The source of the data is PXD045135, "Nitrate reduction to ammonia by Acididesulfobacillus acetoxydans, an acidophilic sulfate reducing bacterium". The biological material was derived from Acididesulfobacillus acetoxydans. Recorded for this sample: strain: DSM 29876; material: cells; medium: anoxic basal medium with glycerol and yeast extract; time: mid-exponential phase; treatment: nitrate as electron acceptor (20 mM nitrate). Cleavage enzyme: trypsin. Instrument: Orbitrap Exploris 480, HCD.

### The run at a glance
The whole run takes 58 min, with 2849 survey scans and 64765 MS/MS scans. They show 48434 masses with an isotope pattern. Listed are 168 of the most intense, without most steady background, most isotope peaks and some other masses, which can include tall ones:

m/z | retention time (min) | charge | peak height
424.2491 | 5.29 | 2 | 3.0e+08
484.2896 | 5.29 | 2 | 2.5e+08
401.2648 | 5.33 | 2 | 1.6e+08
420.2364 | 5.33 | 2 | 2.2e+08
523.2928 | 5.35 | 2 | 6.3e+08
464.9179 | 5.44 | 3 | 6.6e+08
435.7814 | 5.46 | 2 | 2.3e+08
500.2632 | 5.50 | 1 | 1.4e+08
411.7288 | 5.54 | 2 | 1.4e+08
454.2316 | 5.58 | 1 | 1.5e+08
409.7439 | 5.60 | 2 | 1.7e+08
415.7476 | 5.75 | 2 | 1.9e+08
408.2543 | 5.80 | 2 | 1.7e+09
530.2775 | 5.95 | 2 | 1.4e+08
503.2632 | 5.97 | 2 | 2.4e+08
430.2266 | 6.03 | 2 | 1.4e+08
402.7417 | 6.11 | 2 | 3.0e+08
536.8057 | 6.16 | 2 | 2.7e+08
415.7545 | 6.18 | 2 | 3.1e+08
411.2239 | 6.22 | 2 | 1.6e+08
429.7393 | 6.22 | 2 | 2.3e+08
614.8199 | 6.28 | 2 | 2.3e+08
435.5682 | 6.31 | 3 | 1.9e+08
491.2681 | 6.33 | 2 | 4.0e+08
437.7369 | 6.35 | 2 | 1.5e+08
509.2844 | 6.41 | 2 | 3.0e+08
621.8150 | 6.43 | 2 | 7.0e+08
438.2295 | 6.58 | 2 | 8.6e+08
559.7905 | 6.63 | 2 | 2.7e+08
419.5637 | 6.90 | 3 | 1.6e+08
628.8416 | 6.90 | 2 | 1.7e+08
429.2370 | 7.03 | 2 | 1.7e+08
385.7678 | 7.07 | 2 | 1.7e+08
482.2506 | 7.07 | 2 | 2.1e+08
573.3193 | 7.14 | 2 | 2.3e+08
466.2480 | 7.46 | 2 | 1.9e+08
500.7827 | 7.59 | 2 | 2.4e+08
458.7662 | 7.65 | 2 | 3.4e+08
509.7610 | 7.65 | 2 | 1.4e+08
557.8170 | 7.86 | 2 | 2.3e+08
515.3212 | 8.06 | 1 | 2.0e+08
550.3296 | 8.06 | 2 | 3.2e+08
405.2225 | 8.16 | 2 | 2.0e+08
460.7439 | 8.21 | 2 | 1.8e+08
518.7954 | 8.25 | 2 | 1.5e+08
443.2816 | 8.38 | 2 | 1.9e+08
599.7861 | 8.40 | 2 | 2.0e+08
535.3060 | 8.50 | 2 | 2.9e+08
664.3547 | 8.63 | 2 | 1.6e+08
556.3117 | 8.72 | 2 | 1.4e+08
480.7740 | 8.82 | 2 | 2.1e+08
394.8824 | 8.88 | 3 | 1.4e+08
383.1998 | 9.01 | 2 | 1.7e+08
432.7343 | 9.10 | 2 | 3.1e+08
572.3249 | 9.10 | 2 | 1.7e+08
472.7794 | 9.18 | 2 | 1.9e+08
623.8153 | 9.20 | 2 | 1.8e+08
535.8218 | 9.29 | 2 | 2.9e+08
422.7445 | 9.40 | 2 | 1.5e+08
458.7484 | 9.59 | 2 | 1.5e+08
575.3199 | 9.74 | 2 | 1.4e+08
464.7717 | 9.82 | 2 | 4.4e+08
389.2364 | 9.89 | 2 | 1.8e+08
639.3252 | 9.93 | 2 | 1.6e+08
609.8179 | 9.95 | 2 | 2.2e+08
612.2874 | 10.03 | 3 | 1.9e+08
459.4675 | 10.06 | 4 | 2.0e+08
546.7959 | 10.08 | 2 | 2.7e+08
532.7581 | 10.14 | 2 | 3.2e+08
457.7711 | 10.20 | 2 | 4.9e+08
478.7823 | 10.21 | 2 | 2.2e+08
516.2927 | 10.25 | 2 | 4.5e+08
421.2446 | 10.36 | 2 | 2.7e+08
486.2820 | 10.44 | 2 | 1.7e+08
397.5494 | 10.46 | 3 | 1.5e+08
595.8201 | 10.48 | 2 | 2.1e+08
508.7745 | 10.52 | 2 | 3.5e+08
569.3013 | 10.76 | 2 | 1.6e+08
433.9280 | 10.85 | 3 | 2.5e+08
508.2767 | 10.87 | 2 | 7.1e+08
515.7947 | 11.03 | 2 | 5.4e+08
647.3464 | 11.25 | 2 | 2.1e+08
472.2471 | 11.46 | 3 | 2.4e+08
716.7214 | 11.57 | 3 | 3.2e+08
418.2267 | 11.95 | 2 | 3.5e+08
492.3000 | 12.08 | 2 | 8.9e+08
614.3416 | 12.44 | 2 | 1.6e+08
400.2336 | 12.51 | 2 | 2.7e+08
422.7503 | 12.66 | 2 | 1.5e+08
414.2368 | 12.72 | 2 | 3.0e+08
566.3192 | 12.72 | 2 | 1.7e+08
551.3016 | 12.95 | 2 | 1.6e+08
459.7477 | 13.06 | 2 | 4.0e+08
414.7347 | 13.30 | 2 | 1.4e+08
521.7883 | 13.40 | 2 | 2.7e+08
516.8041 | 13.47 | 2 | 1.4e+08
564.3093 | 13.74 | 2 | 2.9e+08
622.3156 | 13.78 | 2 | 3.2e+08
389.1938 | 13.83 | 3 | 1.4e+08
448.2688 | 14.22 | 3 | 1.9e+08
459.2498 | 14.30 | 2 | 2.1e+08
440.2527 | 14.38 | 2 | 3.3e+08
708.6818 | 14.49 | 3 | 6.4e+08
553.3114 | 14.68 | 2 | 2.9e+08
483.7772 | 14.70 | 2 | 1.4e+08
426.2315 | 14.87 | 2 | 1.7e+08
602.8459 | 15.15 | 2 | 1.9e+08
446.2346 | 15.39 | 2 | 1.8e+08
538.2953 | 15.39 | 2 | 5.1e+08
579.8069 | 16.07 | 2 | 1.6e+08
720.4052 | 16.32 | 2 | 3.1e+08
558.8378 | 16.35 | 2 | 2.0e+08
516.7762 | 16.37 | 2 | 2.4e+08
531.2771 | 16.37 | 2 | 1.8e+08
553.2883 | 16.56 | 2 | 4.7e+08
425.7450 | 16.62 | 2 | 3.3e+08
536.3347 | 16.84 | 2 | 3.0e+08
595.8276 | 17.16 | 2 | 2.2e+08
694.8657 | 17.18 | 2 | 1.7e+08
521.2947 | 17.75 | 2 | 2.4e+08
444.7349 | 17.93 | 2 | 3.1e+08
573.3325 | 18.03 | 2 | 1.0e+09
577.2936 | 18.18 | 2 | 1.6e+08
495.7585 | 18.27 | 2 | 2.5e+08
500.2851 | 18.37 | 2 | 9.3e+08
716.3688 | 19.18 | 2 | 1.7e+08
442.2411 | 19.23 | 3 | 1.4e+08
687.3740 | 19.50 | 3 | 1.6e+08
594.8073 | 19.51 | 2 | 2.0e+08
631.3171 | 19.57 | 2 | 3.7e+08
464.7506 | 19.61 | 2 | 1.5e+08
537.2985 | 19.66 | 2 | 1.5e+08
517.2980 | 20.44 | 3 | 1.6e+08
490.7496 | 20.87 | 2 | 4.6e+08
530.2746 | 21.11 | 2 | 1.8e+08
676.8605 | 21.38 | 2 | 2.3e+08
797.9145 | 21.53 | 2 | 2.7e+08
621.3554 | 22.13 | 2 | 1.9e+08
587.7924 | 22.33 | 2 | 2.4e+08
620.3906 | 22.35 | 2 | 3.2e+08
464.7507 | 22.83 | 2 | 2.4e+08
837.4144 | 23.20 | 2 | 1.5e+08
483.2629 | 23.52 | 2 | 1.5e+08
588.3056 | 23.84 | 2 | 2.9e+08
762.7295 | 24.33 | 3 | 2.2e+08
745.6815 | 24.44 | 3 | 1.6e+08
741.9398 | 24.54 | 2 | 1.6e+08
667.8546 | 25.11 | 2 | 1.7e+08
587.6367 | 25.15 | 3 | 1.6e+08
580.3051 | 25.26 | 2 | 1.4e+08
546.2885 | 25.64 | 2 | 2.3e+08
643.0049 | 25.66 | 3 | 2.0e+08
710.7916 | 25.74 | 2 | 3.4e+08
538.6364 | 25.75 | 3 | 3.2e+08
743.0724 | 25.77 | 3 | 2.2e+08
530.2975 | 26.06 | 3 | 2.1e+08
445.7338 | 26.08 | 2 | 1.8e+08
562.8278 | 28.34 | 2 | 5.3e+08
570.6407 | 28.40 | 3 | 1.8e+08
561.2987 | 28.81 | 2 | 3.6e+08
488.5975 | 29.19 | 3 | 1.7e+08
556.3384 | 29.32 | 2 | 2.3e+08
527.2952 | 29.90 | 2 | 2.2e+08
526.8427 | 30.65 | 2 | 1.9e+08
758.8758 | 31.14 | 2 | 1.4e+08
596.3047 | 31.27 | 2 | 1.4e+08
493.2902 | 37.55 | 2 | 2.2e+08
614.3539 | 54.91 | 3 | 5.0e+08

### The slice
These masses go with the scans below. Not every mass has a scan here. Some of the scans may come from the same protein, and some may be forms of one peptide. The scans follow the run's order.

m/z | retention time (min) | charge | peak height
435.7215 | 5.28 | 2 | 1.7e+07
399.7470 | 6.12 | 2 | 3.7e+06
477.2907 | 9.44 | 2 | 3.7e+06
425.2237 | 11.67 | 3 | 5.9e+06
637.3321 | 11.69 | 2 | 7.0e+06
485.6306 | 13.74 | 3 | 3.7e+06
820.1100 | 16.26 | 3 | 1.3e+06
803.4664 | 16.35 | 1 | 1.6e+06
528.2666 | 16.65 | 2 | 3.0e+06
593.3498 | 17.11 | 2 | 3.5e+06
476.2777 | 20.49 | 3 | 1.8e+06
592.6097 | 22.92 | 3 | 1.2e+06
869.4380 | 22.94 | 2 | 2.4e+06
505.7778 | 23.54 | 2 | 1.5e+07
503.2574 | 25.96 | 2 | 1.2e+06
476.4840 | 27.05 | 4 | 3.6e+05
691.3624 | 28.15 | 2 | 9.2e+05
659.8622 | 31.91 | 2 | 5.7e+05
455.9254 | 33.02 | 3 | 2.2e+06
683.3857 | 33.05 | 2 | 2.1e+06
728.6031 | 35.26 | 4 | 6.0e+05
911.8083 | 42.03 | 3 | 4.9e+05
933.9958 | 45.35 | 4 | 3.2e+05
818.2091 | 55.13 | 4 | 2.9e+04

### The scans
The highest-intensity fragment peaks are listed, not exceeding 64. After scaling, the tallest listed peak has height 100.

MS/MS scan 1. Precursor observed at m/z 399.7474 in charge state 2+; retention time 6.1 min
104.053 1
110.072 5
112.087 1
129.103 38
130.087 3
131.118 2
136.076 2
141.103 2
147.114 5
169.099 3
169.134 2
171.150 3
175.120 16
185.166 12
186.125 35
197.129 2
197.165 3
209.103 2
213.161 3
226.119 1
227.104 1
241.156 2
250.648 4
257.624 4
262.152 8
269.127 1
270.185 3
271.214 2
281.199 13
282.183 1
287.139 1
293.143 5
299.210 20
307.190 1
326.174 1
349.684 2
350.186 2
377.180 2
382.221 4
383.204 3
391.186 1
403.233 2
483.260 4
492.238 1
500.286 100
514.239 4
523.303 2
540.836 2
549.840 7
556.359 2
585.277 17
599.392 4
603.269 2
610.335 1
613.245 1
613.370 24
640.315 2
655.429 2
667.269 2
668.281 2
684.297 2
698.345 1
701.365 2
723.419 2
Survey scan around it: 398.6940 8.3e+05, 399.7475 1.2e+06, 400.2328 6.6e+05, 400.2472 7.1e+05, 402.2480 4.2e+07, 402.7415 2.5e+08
Fragment annotation: 175.120 is y1, 403.233 is y3, 500.286 is y4, 250.648 is y4(2+), 613.370 is y5, 307.190 is y5(2+), 186.125 is b2, 299.210 is b3, 287.139 is y2-NH3, 483.260 is y4-NH3, 169.099 is b2-NH3, 281.199 is b3-H2O, 282.183 is b3-NH3, 271.214 is a3, 169.134 is internal PV-CO, 197.129 is internal PV, 326.174 is internal PVE, 112.087 is Imm-R-NH3
Matches:
- GKIPVER (confidence 95%)

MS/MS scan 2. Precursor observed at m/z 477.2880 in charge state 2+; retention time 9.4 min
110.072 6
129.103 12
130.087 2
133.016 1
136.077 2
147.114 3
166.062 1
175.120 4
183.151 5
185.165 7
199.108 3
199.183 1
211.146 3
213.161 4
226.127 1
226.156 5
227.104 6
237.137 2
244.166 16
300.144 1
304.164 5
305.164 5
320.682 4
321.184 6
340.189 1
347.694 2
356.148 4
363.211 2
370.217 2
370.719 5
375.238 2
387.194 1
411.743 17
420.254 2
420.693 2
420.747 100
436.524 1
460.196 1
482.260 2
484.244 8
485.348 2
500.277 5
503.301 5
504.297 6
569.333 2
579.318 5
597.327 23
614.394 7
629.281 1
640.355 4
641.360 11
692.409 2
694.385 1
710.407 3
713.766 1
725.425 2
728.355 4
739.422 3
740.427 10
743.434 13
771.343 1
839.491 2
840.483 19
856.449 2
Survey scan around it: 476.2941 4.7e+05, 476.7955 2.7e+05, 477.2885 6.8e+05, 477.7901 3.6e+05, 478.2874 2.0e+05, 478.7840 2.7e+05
Fragment annotation: 147.114 is y1, 244.166 is y2, 485.348 is y4, 614.394 is y5, 743.434 is y6, 840.483 is y7, 420.747 is y7(2+), 211.146 is b2, 340.189 is b3, 597.327 is b5, 710.407 is b6, 129.103 is y1-H2O, 130.087 is y1-NH3, 226.156 is y2-H2O, 725.425 is y6-H2O, 363.211 is y6-H2O(2+), 411.743 is y7-H2O(2+), 579.318 is b5-H2O, 692.409 is b6-H2O, 183.151 is a2, 569.333 is a5, 199.108 is internal PE-CO, 227.104 is internal PE, 356.148 is internal PEE, 484.244 is internal PEEK, 500.277 is internal EEKI, 694.385 is internal PEEKIP
Matches:
- IPEEKIPK (confidence 99%)

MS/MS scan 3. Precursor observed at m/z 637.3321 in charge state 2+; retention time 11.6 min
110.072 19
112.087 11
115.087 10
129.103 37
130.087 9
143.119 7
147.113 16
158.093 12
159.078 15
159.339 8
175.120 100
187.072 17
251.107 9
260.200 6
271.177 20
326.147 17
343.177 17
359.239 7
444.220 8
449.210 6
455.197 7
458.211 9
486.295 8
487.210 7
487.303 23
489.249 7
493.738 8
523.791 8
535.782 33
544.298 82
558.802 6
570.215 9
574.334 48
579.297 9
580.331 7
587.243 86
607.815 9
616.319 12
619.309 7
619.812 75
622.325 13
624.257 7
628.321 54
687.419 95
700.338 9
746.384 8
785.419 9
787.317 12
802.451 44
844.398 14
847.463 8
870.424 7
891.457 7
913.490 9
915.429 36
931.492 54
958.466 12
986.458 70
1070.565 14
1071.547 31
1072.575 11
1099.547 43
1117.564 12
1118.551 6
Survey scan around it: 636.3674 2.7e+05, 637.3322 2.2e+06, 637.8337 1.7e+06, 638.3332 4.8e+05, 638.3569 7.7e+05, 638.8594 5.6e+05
Fragment annotation: 175.120 is y1, 359.239 is y3, 487.303 is y5, 574.334 is y6, 687.419 is y7, 802.451 is y8, 931.492 is y9, 544.298 is y10(2+), 187.072 is b2, 343.177 is b3, 587.243 is b5, 700.338 is b6, 844.398 is b8, 915.429 is b9, 458.211 is b9(2+), 986.458 is b10, 493.738 is b10(2+), 1099.547 is b11, 158.093 is y1-NH3, 271.177 is y2-NH3, 785.419 is y8-NH3, 913.490 is y9-H2O, 1070.565 is y10-NH3, 535.782 is y10-NH3(2+), 326.147 is b3-NH3, 455.197 is b4-NH3, 570.215 is b5-NH3, 449.210 is b9-H2O(2+), 159.078 is a2, 958.466 is a10, 1071.547 is a11, 628.321 is p-H2O(2+), 112.087 is Imm-R-NH3
Matches:
- GEREDLSGAALR (confidence 99%)

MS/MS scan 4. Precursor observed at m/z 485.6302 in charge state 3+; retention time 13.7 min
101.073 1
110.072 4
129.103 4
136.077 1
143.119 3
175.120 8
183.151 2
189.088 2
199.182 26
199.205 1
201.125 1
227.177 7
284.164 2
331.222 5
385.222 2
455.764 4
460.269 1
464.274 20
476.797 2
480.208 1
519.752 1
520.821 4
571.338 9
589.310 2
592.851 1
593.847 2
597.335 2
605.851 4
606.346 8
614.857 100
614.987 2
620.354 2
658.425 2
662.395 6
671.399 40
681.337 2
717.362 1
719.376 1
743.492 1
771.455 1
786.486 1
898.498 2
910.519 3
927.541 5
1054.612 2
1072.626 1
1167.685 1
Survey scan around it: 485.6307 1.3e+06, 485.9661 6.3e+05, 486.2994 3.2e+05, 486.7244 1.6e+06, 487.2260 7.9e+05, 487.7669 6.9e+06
Fragment annotation: 175.120 is y1, 331.222 is y2, 460.269 is y3, 589.310 is y4, 927.541 is y7, 464.274 is y7(2+), 520.821 is y8(2+), 571.338 is y9(2+), 614.857 is y10(2+), 671.399 is y11(2+), 227.177 is b2, 910.519 is y7-NH3, 455.764 is y7-NH3(2+), 605.851 is y10-H2O(2+), 606.346 is y10-NH3(2+), 662.395 is y11-H2O(2+), 199.182 is a2, 189.088 is internal ST, 201.125 is internal LS
Matches:
- ILSTLPIKEERR (confidence 99%)

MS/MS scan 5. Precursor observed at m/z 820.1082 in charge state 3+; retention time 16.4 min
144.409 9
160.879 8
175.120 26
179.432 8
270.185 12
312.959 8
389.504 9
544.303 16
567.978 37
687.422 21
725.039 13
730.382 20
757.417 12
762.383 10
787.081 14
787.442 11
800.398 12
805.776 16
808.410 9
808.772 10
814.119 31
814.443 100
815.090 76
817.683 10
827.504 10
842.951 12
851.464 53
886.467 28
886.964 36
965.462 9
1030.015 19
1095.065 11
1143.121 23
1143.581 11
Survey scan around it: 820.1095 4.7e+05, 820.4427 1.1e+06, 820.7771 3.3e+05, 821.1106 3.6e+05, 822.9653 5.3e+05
Relative to scan 3, this peptide measures about 1184.65 Da heavier. Shared peaks include that scan's y1, y7 and y10(2+).
Fragment annotation: 175.120 is y1, 687.422 is y7, 544.303 is y10(2+), 851.464 is y16(2+), 270.185 is b3, 757.417 is b8, 886.467 is b17(2+), 842.951 is y16-NH3(2+), 1030.015 is y20-NH3(2+), 814.443 is p-NH3(3+), 886.964 is b17(2+)+i
Matches:
- VGIITASDKGSRGEREDLSGAALR (confidence 60%)

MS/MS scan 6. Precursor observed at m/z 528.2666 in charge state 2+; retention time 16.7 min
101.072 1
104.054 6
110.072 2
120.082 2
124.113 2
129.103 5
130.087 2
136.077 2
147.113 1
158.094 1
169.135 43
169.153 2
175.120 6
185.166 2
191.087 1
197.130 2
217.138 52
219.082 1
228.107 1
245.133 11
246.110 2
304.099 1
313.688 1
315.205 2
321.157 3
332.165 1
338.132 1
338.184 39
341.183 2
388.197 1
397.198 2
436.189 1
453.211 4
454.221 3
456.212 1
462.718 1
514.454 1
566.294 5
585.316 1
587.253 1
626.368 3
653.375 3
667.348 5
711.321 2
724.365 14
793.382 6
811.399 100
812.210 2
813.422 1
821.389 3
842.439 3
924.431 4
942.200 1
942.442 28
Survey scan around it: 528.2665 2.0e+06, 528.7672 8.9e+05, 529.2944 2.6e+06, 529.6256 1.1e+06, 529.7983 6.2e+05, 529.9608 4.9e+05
Fragment annotation: 175.120 is y1, 338.184 is y2, 453.211 is y3, 566.294 is y4, 667.348 is y5, 724.365 is y6, 811.399 is y7, 942.442 is y8, 245.133 is b2, 332.165 is b3, 158.094 is y1-NH3, 321.157 is y2-NH3, 436.189 is y3-NH3, 793.382 is y7-H2O, 397.198 is y7-H2O(2+), 924.431 is y8-H2O, 462.718 is y8-H2O(2+), 585.316 is b6-H2O, 217.138 is a2, 191.087 is internal MS-CO, 219.082 is internal MS, 246.110 is internal SGT, 104.054 is Imm-M, 136.077 is Imm-Y
Matches:
- IMSGTIDYR (confidence 99%)

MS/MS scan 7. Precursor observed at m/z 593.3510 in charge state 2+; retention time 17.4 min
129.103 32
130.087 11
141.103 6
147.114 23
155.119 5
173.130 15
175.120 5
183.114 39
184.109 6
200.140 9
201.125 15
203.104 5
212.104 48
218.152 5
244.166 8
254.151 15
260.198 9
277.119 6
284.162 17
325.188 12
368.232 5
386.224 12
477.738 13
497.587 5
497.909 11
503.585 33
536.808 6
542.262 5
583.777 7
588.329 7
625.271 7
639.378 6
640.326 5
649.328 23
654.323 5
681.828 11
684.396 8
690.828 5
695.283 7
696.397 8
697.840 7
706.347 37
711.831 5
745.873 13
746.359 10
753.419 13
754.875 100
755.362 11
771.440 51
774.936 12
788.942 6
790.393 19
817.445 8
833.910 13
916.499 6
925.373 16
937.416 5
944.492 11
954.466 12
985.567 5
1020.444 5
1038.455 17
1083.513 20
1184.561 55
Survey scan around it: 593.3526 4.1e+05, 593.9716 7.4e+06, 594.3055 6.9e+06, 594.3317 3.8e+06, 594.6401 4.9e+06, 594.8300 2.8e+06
Compared with scan 4, this peptide measures about 269.18 Da lighter. The peaks in common include scan 4's y1. Moved by the same mass, divided by the ion's charge: that scan's y8(2+) to 386.224 (y6(2+) here), y11(2+) to 536.808 (y9(2+) here).
Fragment annotation: 175.120 is y1, 771.440 is y6, 386.224 is y6(2+), 985.567 is y8, 536.808 is y9(2+), 201.125 is b2, 183.114 is b2-H2O, 284.162 is b3-H2O, 173.130 is a2
Matches:
- LSTLPIKEER (confidence 65%)

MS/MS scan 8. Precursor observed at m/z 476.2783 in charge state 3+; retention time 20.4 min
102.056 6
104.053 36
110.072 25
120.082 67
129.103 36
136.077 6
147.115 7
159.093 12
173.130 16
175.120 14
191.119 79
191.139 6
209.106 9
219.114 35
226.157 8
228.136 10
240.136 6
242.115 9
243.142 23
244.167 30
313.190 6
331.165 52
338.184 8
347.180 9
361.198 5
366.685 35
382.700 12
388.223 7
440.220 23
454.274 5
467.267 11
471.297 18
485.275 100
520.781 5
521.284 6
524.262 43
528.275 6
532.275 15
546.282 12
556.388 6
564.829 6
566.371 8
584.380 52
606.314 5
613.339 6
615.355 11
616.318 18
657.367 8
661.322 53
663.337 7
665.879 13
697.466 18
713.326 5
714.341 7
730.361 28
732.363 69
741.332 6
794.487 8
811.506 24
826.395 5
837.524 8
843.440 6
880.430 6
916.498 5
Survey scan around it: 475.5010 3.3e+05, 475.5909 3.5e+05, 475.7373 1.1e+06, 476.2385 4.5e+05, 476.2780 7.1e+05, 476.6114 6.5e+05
Fragment annotation: 147.115 is y1, 244.167 is y2, 388.223 is y4, 485.275 is y5, 243.142 is y5(2+), 616.318 is y6, 730.361 is y7, 843.440 is y8, 471.297 is b4, 584.380 is b5, 697.466 is b6, 811.506 is b7, 129.103 is y1-H2O, 226.157 is y2-H2O, 313.190 is y3-H2O, 467.267 is y5-H2O, 713.326 is y7-NH3, 240.136 is b2-NH3, 120.082 is b2-H2O(2+), 454.274 is b4-NH3, 566.371 is b5-H2O, 794.487 is b7-NH3, 556.388 is a5, 242.115 is internal PGS, 104.053 is Imm-M
Matches:
- KQTLIINMPGSPK (confidence 99%)

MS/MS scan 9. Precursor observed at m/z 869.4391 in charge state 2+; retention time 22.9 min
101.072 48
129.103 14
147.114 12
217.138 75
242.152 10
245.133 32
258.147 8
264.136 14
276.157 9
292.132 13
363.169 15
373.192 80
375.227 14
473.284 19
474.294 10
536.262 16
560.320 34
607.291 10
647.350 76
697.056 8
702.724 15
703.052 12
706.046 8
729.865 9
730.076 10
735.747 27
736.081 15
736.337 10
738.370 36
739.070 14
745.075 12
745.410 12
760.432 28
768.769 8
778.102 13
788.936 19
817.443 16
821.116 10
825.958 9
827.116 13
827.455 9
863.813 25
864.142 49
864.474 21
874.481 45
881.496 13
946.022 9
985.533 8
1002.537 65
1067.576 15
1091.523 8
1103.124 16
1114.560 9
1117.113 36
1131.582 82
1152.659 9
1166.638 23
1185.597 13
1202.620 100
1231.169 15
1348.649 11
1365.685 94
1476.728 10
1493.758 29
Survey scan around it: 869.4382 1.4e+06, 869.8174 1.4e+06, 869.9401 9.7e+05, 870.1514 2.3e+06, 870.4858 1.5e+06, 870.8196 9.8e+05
Fragment annotation: 473.284 is y4, 560.320 is y5, 647.350 is y6, 760.432 is y7, 874.481 is y8, 1002.537 is y9, 1131.582 is y10, 1202.620 is y11, 1365.685 is y12, 245.133 is b2, 373.192 is b3, 536.262 is b4, 607.291 is b5, 736.337 is b6, 1091.523 is b9, 1114.560 is y10-NH3, 1185.597 is y11-NH3, 1348.649 is y12-NH3, 1476.728 is y13-NH3, 738.370 is y13-H2O(2+), 217.138 is a2, 242.152 is internal IQ, 264.136 is internal QY-CO, 292.132 is internal QY, 363.169 is internal QYA, 101.072 is Imm-Q
Matches:
- MIQYAEQNLSSGQRI (confidence 99%)

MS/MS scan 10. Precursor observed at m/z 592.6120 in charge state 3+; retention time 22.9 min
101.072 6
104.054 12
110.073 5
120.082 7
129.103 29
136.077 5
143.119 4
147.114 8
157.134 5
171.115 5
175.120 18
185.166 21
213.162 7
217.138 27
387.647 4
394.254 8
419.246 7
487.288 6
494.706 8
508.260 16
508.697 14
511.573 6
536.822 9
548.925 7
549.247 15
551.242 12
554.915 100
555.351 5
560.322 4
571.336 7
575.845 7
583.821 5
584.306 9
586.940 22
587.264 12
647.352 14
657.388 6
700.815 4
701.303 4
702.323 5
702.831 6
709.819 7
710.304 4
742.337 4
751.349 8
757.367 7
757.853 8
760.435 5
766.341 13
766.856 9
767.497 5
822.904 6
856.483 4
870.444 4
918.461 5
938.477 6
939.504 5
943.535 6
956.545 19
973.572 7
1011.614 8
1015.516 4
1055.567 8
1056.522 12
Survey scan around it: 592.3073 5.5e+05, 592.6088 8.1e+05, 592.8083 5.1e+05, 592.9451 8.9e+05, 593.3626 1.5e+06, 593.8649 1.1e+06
Fragment annotation: 560.322 is y5, 647.352 is y6, 760.435 is y7, 702.323 is y12(2+), 766.341 is y13(2+), 822.904 is y14(2+), 856.483 is y8-H2O, 757.853 is y13-NH3(2+), 217.138 is a2, 586.940 is p-NH3(3+), 101.072 is Imm-Q, 104.054 is Imm-M, 136.077 is Imm-Y
Matches:
- MIQYAEQNLSSGQRI with a potassium ion in place of a proton (+37.956 Da); the site is not settled (confidence 40%)

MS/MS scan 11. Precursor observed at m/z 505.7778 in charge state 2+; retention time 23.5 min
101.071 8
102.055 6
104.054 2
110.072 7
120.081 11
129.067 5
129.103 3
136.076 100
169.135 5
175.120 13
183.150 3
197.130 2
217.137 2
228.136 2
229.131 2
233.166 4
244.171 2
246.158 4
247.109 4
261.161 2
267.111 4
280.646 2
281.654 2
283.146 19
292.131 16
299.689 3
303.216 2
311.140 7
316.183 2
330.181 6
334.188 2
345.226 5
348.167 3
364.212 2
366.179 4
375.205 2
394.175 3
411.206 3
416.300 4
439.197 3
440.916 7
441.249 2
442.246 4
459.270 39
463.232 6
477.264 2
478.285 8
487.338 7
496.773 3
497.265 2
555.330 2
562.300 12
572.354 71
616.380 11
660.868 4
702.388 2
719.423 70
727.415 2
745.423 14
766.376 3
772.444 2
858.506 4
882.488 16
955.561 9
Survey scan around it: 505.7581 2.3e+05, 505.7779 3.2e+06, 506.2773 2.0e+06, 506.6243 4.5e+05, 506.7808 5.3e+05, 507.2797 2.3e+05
Fragment annotation: 175.120 is y1, 246.158 is y2, 345.226 is y3, 459.270 is y4, 572.354 is y5, 719.423 is y6, 882.488 is y7, 477.264 is y8(2+), 129.067 is b2, 292.131 is b3, 439.197 is b4, 229.131 is y2-NH3, 442.246 is y4-NH3, 555.330 is y5-NH3, 101.071 is a2, 411.206 is a4, 496.773 is p-H2O(2+), 497.265 is p-NH3(2+), 228.136 is internal IN, 233.166 is internal FI-CO, 261.161 is internal FI, 283.146 is internal YF-CO, 311.140 is internal YF, 375.205 is internal FIN, 120.081 is Imm-F, 136.076 is Imm-Y
Matches:
- GAYFINVAR (confidence 99%)

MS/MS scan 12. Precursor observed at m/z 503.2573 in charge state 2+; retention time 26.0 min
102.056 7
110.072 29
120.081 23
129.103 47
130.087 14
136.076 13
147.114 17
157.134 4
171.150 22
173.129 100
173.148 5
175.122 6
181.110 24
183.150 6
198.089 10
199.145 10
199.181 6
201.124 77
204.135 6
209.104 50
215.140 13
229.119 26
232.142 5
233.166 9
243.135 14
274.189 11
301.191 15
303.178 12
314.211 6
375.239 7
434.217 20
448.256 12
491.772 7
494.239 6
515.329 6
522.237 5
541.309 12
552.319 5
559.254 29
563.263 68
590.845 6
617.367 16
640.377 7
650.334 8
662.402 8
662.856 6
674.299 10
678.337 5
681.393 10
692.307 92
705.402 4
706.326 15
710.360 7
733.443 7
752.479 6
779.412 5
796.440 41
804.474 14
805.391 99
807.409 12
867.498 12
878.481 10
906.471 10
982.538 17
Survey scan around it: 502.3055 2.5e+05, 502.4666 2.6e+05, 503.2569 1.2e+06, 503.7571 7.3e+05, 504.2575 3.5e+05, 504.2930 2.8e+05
Fragment annotation: 175.122 is y1, 232.142 is y2, 303.178 is y3, 434.217 is y4, 563.263 is y5, 692.307 is y6, 805.391 is y7, 201.124 is b2, 314.211 is b3, 209.104 is y4-NH3(2+), 674.299 is y6-H2O, 173.129 is a2, 215.140 is internal LE-CO, 243.135 is internal LE, 102.056 is Imm-E
Matches:
- SLLEEMAGR (confidence 99%)

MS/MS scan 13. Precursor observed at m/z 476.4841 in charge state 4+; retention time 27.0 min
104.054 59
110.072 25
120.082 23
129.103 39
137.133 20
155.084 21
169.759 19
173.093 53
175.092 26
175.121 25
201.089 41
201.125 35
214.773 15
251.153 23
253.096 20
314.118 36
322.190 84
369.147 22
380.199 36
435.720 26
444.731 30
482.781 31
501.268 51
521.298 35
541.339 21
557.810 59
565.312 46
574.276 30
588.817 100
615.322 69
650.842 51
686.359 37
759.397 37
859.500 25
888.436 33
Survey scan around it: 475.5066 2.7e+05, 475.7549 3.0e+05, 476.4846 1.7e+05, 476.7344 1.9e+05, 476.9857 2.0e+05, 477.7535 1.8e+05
Fragment annotation: 175.121 is y1, 322.190 is y2, 574.276 is y4, 759.397 is y6, 380.199 is y6(2+), 888.436 is y7, 501.268 is y8(2+), 557.810 is y9(2+), 615.322 is y10(2+), 650.842 is y11(2+), 686.359 is y12(2+), 201.089 is b2, 435.720 is y7-H2O(2+), 314.118 is b3-H2O, 173.093 is a2, 253.096 is internal HD, 104.054 is Imm-M, 110.072 is Imm-H, 120.082 is Imm-F
Matches:
- EAMAEAADLLEGKHDFR (confidence 99%)

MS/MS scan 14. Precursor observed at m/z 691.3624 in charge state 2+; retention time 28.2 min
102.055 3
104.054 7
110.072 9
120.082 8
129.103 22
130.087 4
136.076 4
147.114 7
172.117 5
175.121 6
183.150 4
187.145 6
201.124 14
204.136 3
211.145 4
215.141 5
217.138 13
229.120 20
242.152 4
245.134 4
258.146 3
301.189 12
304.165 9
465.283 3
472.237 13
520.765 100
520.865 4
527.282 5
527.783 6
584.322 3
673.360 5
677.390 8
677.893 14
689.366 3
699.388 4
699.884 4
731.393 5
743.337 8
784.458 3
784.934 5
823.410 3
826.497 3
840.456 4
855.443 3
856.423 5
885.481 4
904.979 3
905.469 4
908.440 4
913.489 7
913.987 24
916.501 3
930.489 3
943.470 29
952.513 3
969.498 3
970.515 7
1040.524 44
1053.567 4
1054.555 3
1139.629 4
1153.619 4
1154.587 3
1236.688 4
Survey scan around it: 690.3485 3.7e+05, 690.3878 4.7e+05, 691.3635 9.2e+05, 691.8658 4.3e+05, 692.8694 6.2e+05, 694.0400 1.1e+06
Fragment annotation: 175.121 is y1, 731.393 is y5, 943.470 is y7, 472.237 is y7(2+), 1040.524 is y8, 520.765 is y8(2+), 1153.619 is y9, 229.120 is b2, 102.055 is a1, 201.124 is a2, 183.150 is internal LP-CO, 211.145 is internal LP, 242.152 is internal LQ
Matches:
- EVLPPDELQWR (confidence 99%)

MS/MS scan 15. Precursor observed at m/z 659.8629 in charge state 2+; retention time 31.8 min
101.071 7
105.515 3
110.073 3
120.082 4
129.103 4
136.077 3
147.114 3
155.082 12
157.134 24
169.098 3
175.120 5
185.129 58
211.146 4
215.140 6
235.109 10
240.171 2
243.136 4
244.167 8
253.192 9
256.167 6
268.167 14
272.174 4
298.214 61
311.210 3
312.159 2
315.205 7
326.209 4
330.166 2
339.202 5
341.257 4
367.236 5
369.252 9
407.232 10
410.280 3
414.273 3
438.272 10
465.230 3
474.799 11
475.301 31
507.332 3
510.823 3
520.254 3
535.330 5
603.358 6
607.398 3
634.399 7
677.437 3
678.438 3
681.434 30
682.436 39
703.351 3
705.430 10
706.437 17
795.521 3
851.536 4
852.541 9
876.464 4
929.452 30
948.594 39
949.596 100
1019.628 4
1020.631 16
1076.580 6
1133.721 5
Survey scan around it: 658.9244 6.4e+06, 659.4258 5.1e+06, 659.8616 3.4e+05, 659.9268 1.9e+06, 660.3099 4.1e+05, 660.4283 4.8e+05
Fragment annotation: 147.114 is y1, 407.232 is y3, 603.358 is y5, 876.464 is y7, 1076.580 is y9, 243.136 is b2, 330.166 is b3, 129.103 is y1-H2O, 312.159 is b3-H2O, 215.140 is a2, 136.077 is Imm-Y
Matches:
- LESLSWPVPYK (confidence 90%)
Probably co-isolated: ALLAPGLPGIVAPK/2 at m/z 658.92, with 185.129 is b2, 244.167 is y2, 298.214 is b3, 315.205 is y3, 369.252 is b4, 414.273 is y4, 681.434 is y7, 851.536 is y9, 948.594 is y10, 1019.628 is y11

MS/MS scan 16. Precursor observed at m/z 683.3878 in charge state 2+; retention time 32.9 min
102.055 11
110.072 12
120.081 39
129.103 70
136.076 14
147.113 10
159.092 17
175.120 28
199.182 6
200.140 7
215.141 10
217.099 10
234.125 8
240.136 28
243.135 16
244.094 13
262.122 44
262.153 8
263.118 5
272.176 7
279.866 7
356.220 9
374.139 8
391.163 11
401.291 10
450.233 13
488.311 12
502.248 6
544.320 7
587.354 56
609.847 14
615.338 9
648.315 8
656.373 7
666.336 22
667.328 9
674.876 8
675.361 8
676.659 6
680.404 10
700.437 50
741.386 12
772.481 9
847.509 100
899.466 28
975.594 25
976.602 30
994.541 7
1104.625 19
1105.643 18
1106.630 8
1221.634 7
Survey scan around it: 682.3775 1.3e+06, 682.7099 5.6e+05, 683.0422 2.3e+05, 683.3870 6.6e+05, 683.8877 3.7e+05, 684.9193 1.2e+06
Fragment annotation: 175.120 is y1, 401.291 is y3, 587.354 is y5, 700.437 is y6, 847.509 is y7, 975.594 is y8, 488.311 is y8(2+), 1104.625 is y9, 609.847 is y10(2+), 262.122 is b2, 391.163 is b3, 666.336 is b5, 544.320 is y9-NH3(2+), 374.139 is b3-NH3, 648.315 is b5-H2O, 234.125 is a2, 674.876 is p-NH3(2+), 215.141 is internal EL-CO, 243.135 is internal EL, 244.094 is internal NE, 356.220 is internal ELL, 102.055 is Imm-E, 120.081 is Imm-F, 976.602 is y8+i
Matches:
- FNEKFLGELLR (confidence 99%)

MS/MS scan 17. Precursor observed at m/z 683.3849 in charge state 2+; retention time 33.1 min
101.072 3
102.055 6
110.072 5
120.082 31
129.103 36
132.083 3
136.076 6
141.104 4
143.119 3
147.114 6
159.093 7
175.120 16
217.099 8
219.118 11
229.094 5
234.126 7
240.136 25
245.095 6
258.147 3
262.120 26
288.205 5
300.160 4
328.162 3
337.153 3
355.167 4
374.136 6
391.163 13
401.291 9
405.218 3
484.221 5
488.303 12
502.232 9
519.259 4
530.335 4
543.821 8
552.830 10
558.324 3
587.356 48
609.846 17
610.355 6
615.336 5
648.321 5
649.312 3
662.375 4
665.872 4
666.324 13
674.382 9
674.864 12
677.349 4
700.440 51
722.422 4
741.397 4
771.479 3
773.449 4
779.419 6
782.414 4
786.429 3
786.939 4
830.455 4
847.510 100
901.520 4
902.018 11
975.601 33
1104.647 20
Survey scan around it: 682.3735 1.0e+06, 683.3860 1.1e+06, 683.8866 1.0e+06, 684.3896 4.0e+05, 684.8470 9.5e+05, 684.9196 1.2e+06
The same precursor as scan 16 and at about the same time. The peaks in common include that scan's y3, y5, y6, y7, y8, y8(2+), y9 and y10(2+).
Fragment annotation: 175.120 is y1, 288.205 is y2, 401.291 is y3, 530.335 is y4, 587.356 is y5, 700.440 is y6, 847.510 is y7, 975.601 is y8, 488.303 is y8(2+), 1104.647 is y9, 552.830 is y9(2+), 609.846 is y10(2+), 262.120 is b2, 391.163 is b3, 519.259 is b4, 666.324 is b5, 779.419 is b6, 543.821 is y9-H2O(2+), 245.095 is b2-NH3, 374.136 is b3-NH3, 502.232 is b4-NH3, 648.321 is b5-H2O, 234.126 is a2, 674.382 is p-H2O(2+), 674.864 is p-NH3(2+), 240.136 is internal EK-H2O, 258.147 is internal EK, 300.160 is internal LGE, 405.218 is internal EKF, 102.055 is Imm-E, 120.082 is Imm-F
Matches:
- FNEKFLGELLR (confidence 99%)

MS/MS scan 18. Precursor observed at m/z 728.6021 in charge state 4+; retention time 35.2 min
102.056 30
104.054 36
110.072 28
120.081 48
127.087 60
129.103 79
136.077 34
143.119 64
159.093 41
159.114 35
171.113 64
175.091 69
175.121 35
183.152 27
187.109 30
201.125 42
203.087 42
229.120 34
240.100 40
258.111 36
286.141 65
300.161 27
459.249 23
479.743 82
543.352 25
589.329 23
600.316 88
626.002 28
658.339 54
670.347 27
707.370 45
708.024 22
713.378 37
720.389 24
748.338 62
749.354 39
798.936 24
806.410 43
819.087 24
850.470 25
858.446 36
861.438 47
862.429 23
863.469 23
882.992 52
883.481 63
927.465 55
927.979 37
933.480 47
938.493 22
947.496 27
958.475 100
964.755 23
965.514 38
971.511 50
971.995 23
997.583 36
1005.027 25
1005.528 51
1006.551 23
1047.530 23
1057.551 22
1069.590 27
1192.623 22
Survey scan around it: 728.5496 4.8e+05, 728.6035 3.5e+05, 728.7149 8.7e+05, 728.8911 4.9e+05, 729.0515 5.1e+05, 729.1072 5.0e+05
Fragment annotation: 175.121 is y1, 600.316 is y5, 850.470 is y7, 1006.551 is y9, 1192.623 is y10, 798.936 is y13(2+), 882.992 is y15(2+), 947.496 is y16(2+), 1005.027 is y17(2+), 670.347 is y17(3+), 203.087 is b2, 938.493 is y16-H2O(2+), 175.091 is a2, 102.056 is Imm-E, 104.054 is Imm-M, 110.072 is Imm-H, 136.077 is Imm-Y, 159.093 is Imm-W, 1005.528 is y17(2+)+i
Matches:
- AMEQEWQDEPAYKIWGVLHPQEAR (confidence 90%)

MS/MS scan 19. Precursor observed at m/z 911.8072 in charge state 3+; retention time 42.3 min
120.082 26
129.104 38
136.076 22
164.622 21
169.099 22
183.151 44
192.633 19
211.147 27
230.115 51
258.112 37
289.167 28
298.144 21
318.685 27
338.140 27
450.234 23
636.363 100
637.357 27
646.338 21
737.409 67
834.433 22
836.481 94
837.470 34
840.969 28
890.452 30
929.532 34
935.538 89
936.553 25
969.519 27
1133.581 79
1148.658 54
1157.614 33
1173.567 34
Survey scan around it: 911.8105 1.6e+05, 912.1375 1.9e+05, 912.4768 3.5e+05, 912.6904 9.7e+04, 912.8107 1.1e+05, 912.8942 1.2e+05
Fragment annotation: 289.167 is y3, 636.363 is y6, 318.685 is y6(2+), 737.409 is y7, 836.481 is y8, 935.538 is y9, 1148.658 is y11, 1133.581 is y21(2+), 258.112 is b2, 338.140 is b3-NH3, 450.234 is b4-H2O, 230.115 is a2, 169.099 is internal PA, 183.151 is internal PL-CO, 211.147 is internal PL, 298.144 is internal PAE, 120.082 is Imm-F
Matches:
- QEPLPAESPFWTMANVVVTPHIGGR (confidence 90%)

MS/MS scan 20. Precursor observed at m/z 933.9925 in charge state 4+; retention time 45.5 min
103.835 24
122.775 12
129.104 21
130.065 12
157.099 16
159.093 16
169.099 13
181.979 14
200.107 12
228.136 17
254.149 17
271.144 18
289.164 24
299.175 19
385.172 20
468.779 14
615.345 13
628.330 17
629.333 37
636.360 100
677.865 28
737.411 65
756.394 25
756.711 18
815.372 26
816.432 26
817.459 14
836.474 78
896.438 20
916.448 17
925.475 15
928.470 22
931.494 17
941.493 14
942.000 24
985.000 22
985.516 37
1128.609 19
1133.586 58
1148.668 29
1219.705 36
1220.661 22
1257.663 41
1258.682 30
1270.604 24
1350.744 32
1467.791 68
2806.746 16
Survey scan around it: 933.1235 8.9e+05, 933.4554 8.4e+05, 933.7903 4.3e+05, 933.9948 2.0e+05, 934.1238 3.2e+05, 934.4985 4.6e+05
Against scan 19, this peptide measures about 999.54 Da heavier. Recurring here: that scan's y3, y6, y7, y8, y11 and y21(2+). Shifted by that mass: scan 19's b2 to 1257.663 (b12 here).
Fragment annotation: 289.164 is y3, 636.360 is y6, 737.411 is y7, 836.474 is y8, 1148.668 is y11, 1219.705 is y12, 1350.744 is y13, 941.493 is y17(2+), 985.000 is y18(2+), 1133.586 is y21(2+), 157.099 is b2, 228.136 is b3, 299.175 is b4, 1128.609 is b11, 1257.663 is b12, 629.333 is b12(2+), 677.865 is b13(2+), 1467.791 is b14, 129.104 is a2, 169.099 is internal PA, 271.144 is internal GAAA, 385.172 is internal PAES, 159.093 is Imm-W, 942.000 is y17(2+)+i
Matches:
- VGAAALDVFRQEPLPAESPFWTMANVVVTPHIGGR (confidence 90%)

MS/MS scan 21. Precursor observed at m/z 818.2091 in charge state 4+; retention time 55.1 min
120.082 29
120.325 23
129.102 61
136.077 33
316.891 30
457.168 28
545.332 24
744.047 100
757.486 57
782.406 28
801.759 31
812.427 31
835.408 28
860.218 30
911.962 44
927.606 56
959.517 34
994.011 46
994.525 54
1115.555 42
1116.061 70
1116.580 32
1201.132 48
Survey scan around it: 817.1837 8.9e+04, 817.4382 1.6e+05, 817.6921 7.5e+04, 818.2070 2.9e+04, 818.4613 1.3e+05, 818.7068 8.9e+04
Fragment annotation: 545.332 is y5, 757.486 is y7, 994.011 is b18(2+), 1115.555 is b20(2+), 744.047 is b20(3+), 129.102 is y1-H2O, 1116.061 is b20(2+)+i
Matches:
- ADERPDKLSPDRPVPEIAQDLGLVLGDILK (confidence 60%)

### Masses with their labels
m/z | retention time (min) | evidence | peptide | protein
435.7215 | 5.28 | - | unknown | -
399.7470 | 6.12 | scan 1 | GKIPVER | truA
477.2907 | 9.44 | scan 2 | IPEEKIPK | truA
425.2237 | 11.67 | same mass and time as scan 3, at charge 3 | GEREDLSGAALR | Molybdenum cofactor synthesis protein (A0A8S0WMR7)
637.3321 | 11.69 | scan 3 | GEREDLSGAALR | Molybdenum cofactor synthesis protein (A0A8S0WMR7)
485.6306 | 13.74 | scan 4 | ILSTLPIKEERR | D-isomer specific 2-hydroxyacid dehydrogenase, NAD-binding domain conserved site (A0A8S0W476)
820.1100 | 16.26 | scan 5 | VGIITASDKGSRGEREDLSGAALR (uncertain) | Molybdenum cofactor synthesis protein (A0A8S0WMR7), if the peptide is right
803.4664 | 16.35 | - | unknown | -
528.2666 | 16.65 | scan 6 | IMSGTIDYR | Hydantoinase/oxoprolinase (A0A8S0VXI1)
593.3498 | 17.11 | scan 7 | LSTLPIKEER (uncertain) | D-isomer specific 2-hydroxyacid dehydrogenase, NAD-binding domain conserved site (A0A8S0W476), if the peptide is right
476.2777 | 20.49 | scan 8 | KQTLIINMPGSPK | Molybdenum cofactor synthesis protein (A0A8S0WMR7)
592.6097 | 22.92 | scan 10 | MIQYAEQNLSSGQRI with a potassium ion in place of a proton (+37.956 Da) (unlocalised) (only a guess) | Small, acid-soluble spore proteins, alpha/beta type (A0A8S0X1K5), if the peptide is right
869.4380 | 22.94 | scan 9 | MIQYAEQNLSSGQRI | Small, acid-soluble spore proteins, alpha/beta type (A0A8S0X1K5)
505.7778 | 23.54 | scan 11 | GAYFINVAR | D-isomer specific 2-hydroxyacid dehydrogenase, NAD-binding domain conserved site (A0A8S0W476)
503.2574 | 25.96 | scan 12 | SLLEEMAGR | Hydantoinase/oxoprolinase (A0A8S0VXI1)
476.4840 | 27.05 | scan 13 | EAMAEAADLLEGKHDFR | truA
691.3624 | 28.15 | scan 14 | EVLPPDELQWR | Hydantoinase/oxoprolinase (A0A8S0VXI1)
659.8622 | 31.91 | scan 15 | LESLSWPVPYK | Hydantoinase/oxoprolinase (A0A8S0VXI1)
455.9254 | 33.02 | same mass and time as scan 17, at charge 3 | FNEKFLGELLR | Helix_turn_helix multiple antibiotic resistance protein (A0A8S0XBZ9)
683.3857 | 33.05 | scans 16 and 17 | FNEKFLGELLR | Helix_turn_helix multiple antibiotic resistance protein (A0A8S0XBZ9)
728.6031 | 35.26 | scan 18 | AMEQEWQDEPAYKIWGVLHPQEAR | Hydantoinase/oxoprolinase (A0A8S0VXI1)
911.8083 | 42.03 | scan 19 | QEPLPAESPFWTMANVVVTPHIGGR | D-isomer specific 2-hydroxyacid dehydrogenase, NAD-binding domain conserved site (A0A8S0W476)
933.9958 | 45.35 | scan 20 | VGAAALDVFRQEPLPAESPFWTMANVVVTPHIGGR | D-isomer specific 2-hydroxyacid dehydrogenase, NAD-binding domain conserved site (A0A8S0W476)
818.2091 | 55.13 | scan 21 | ADERPDKLSPDRPVPEIAQDLGLVLGDILK (uncertain) | Helix_turn_helix multiple antibiotic resistance protein (A0A8S0XBZ9), if the peptide is right

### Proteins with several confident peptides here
- Scans 1, 2 and 13: 3 peptides of tRNA pseudouridine synthase A (truA, A0A8S0VVW8). These scans cover residues 72-79, 140-156 and 212-218 of its 268 residues.
- Scans 3 and 8: 2 peptides of Molybdenum cofactor synthesis protein (DEACI_0603, A0A8S0WMR7). These scans cover residues 16-27 and 121-133 of its 167 residues. Scan 5 may belong here too.
- Scans 4, 11, 19 and 20: 4 peptides of D-isomer specific 2-hydroxyacid dehydrogenase, NAD-binding domain conserved site (DEACI_1960, A0A8S0W476). These scans cover residues 3-14, 217-225 and 243-277 of its 312 residues. Scan 7 may belong here too.
- Scans 6, 12, 14, 15 and 18: 5 peptides of Hydantoinase/oxoprolinase (DEACI_2604, A0A8S0VXI1). These scans cover residues 90-109, 112-122, 378-386 and 393-416 of its 567 residues.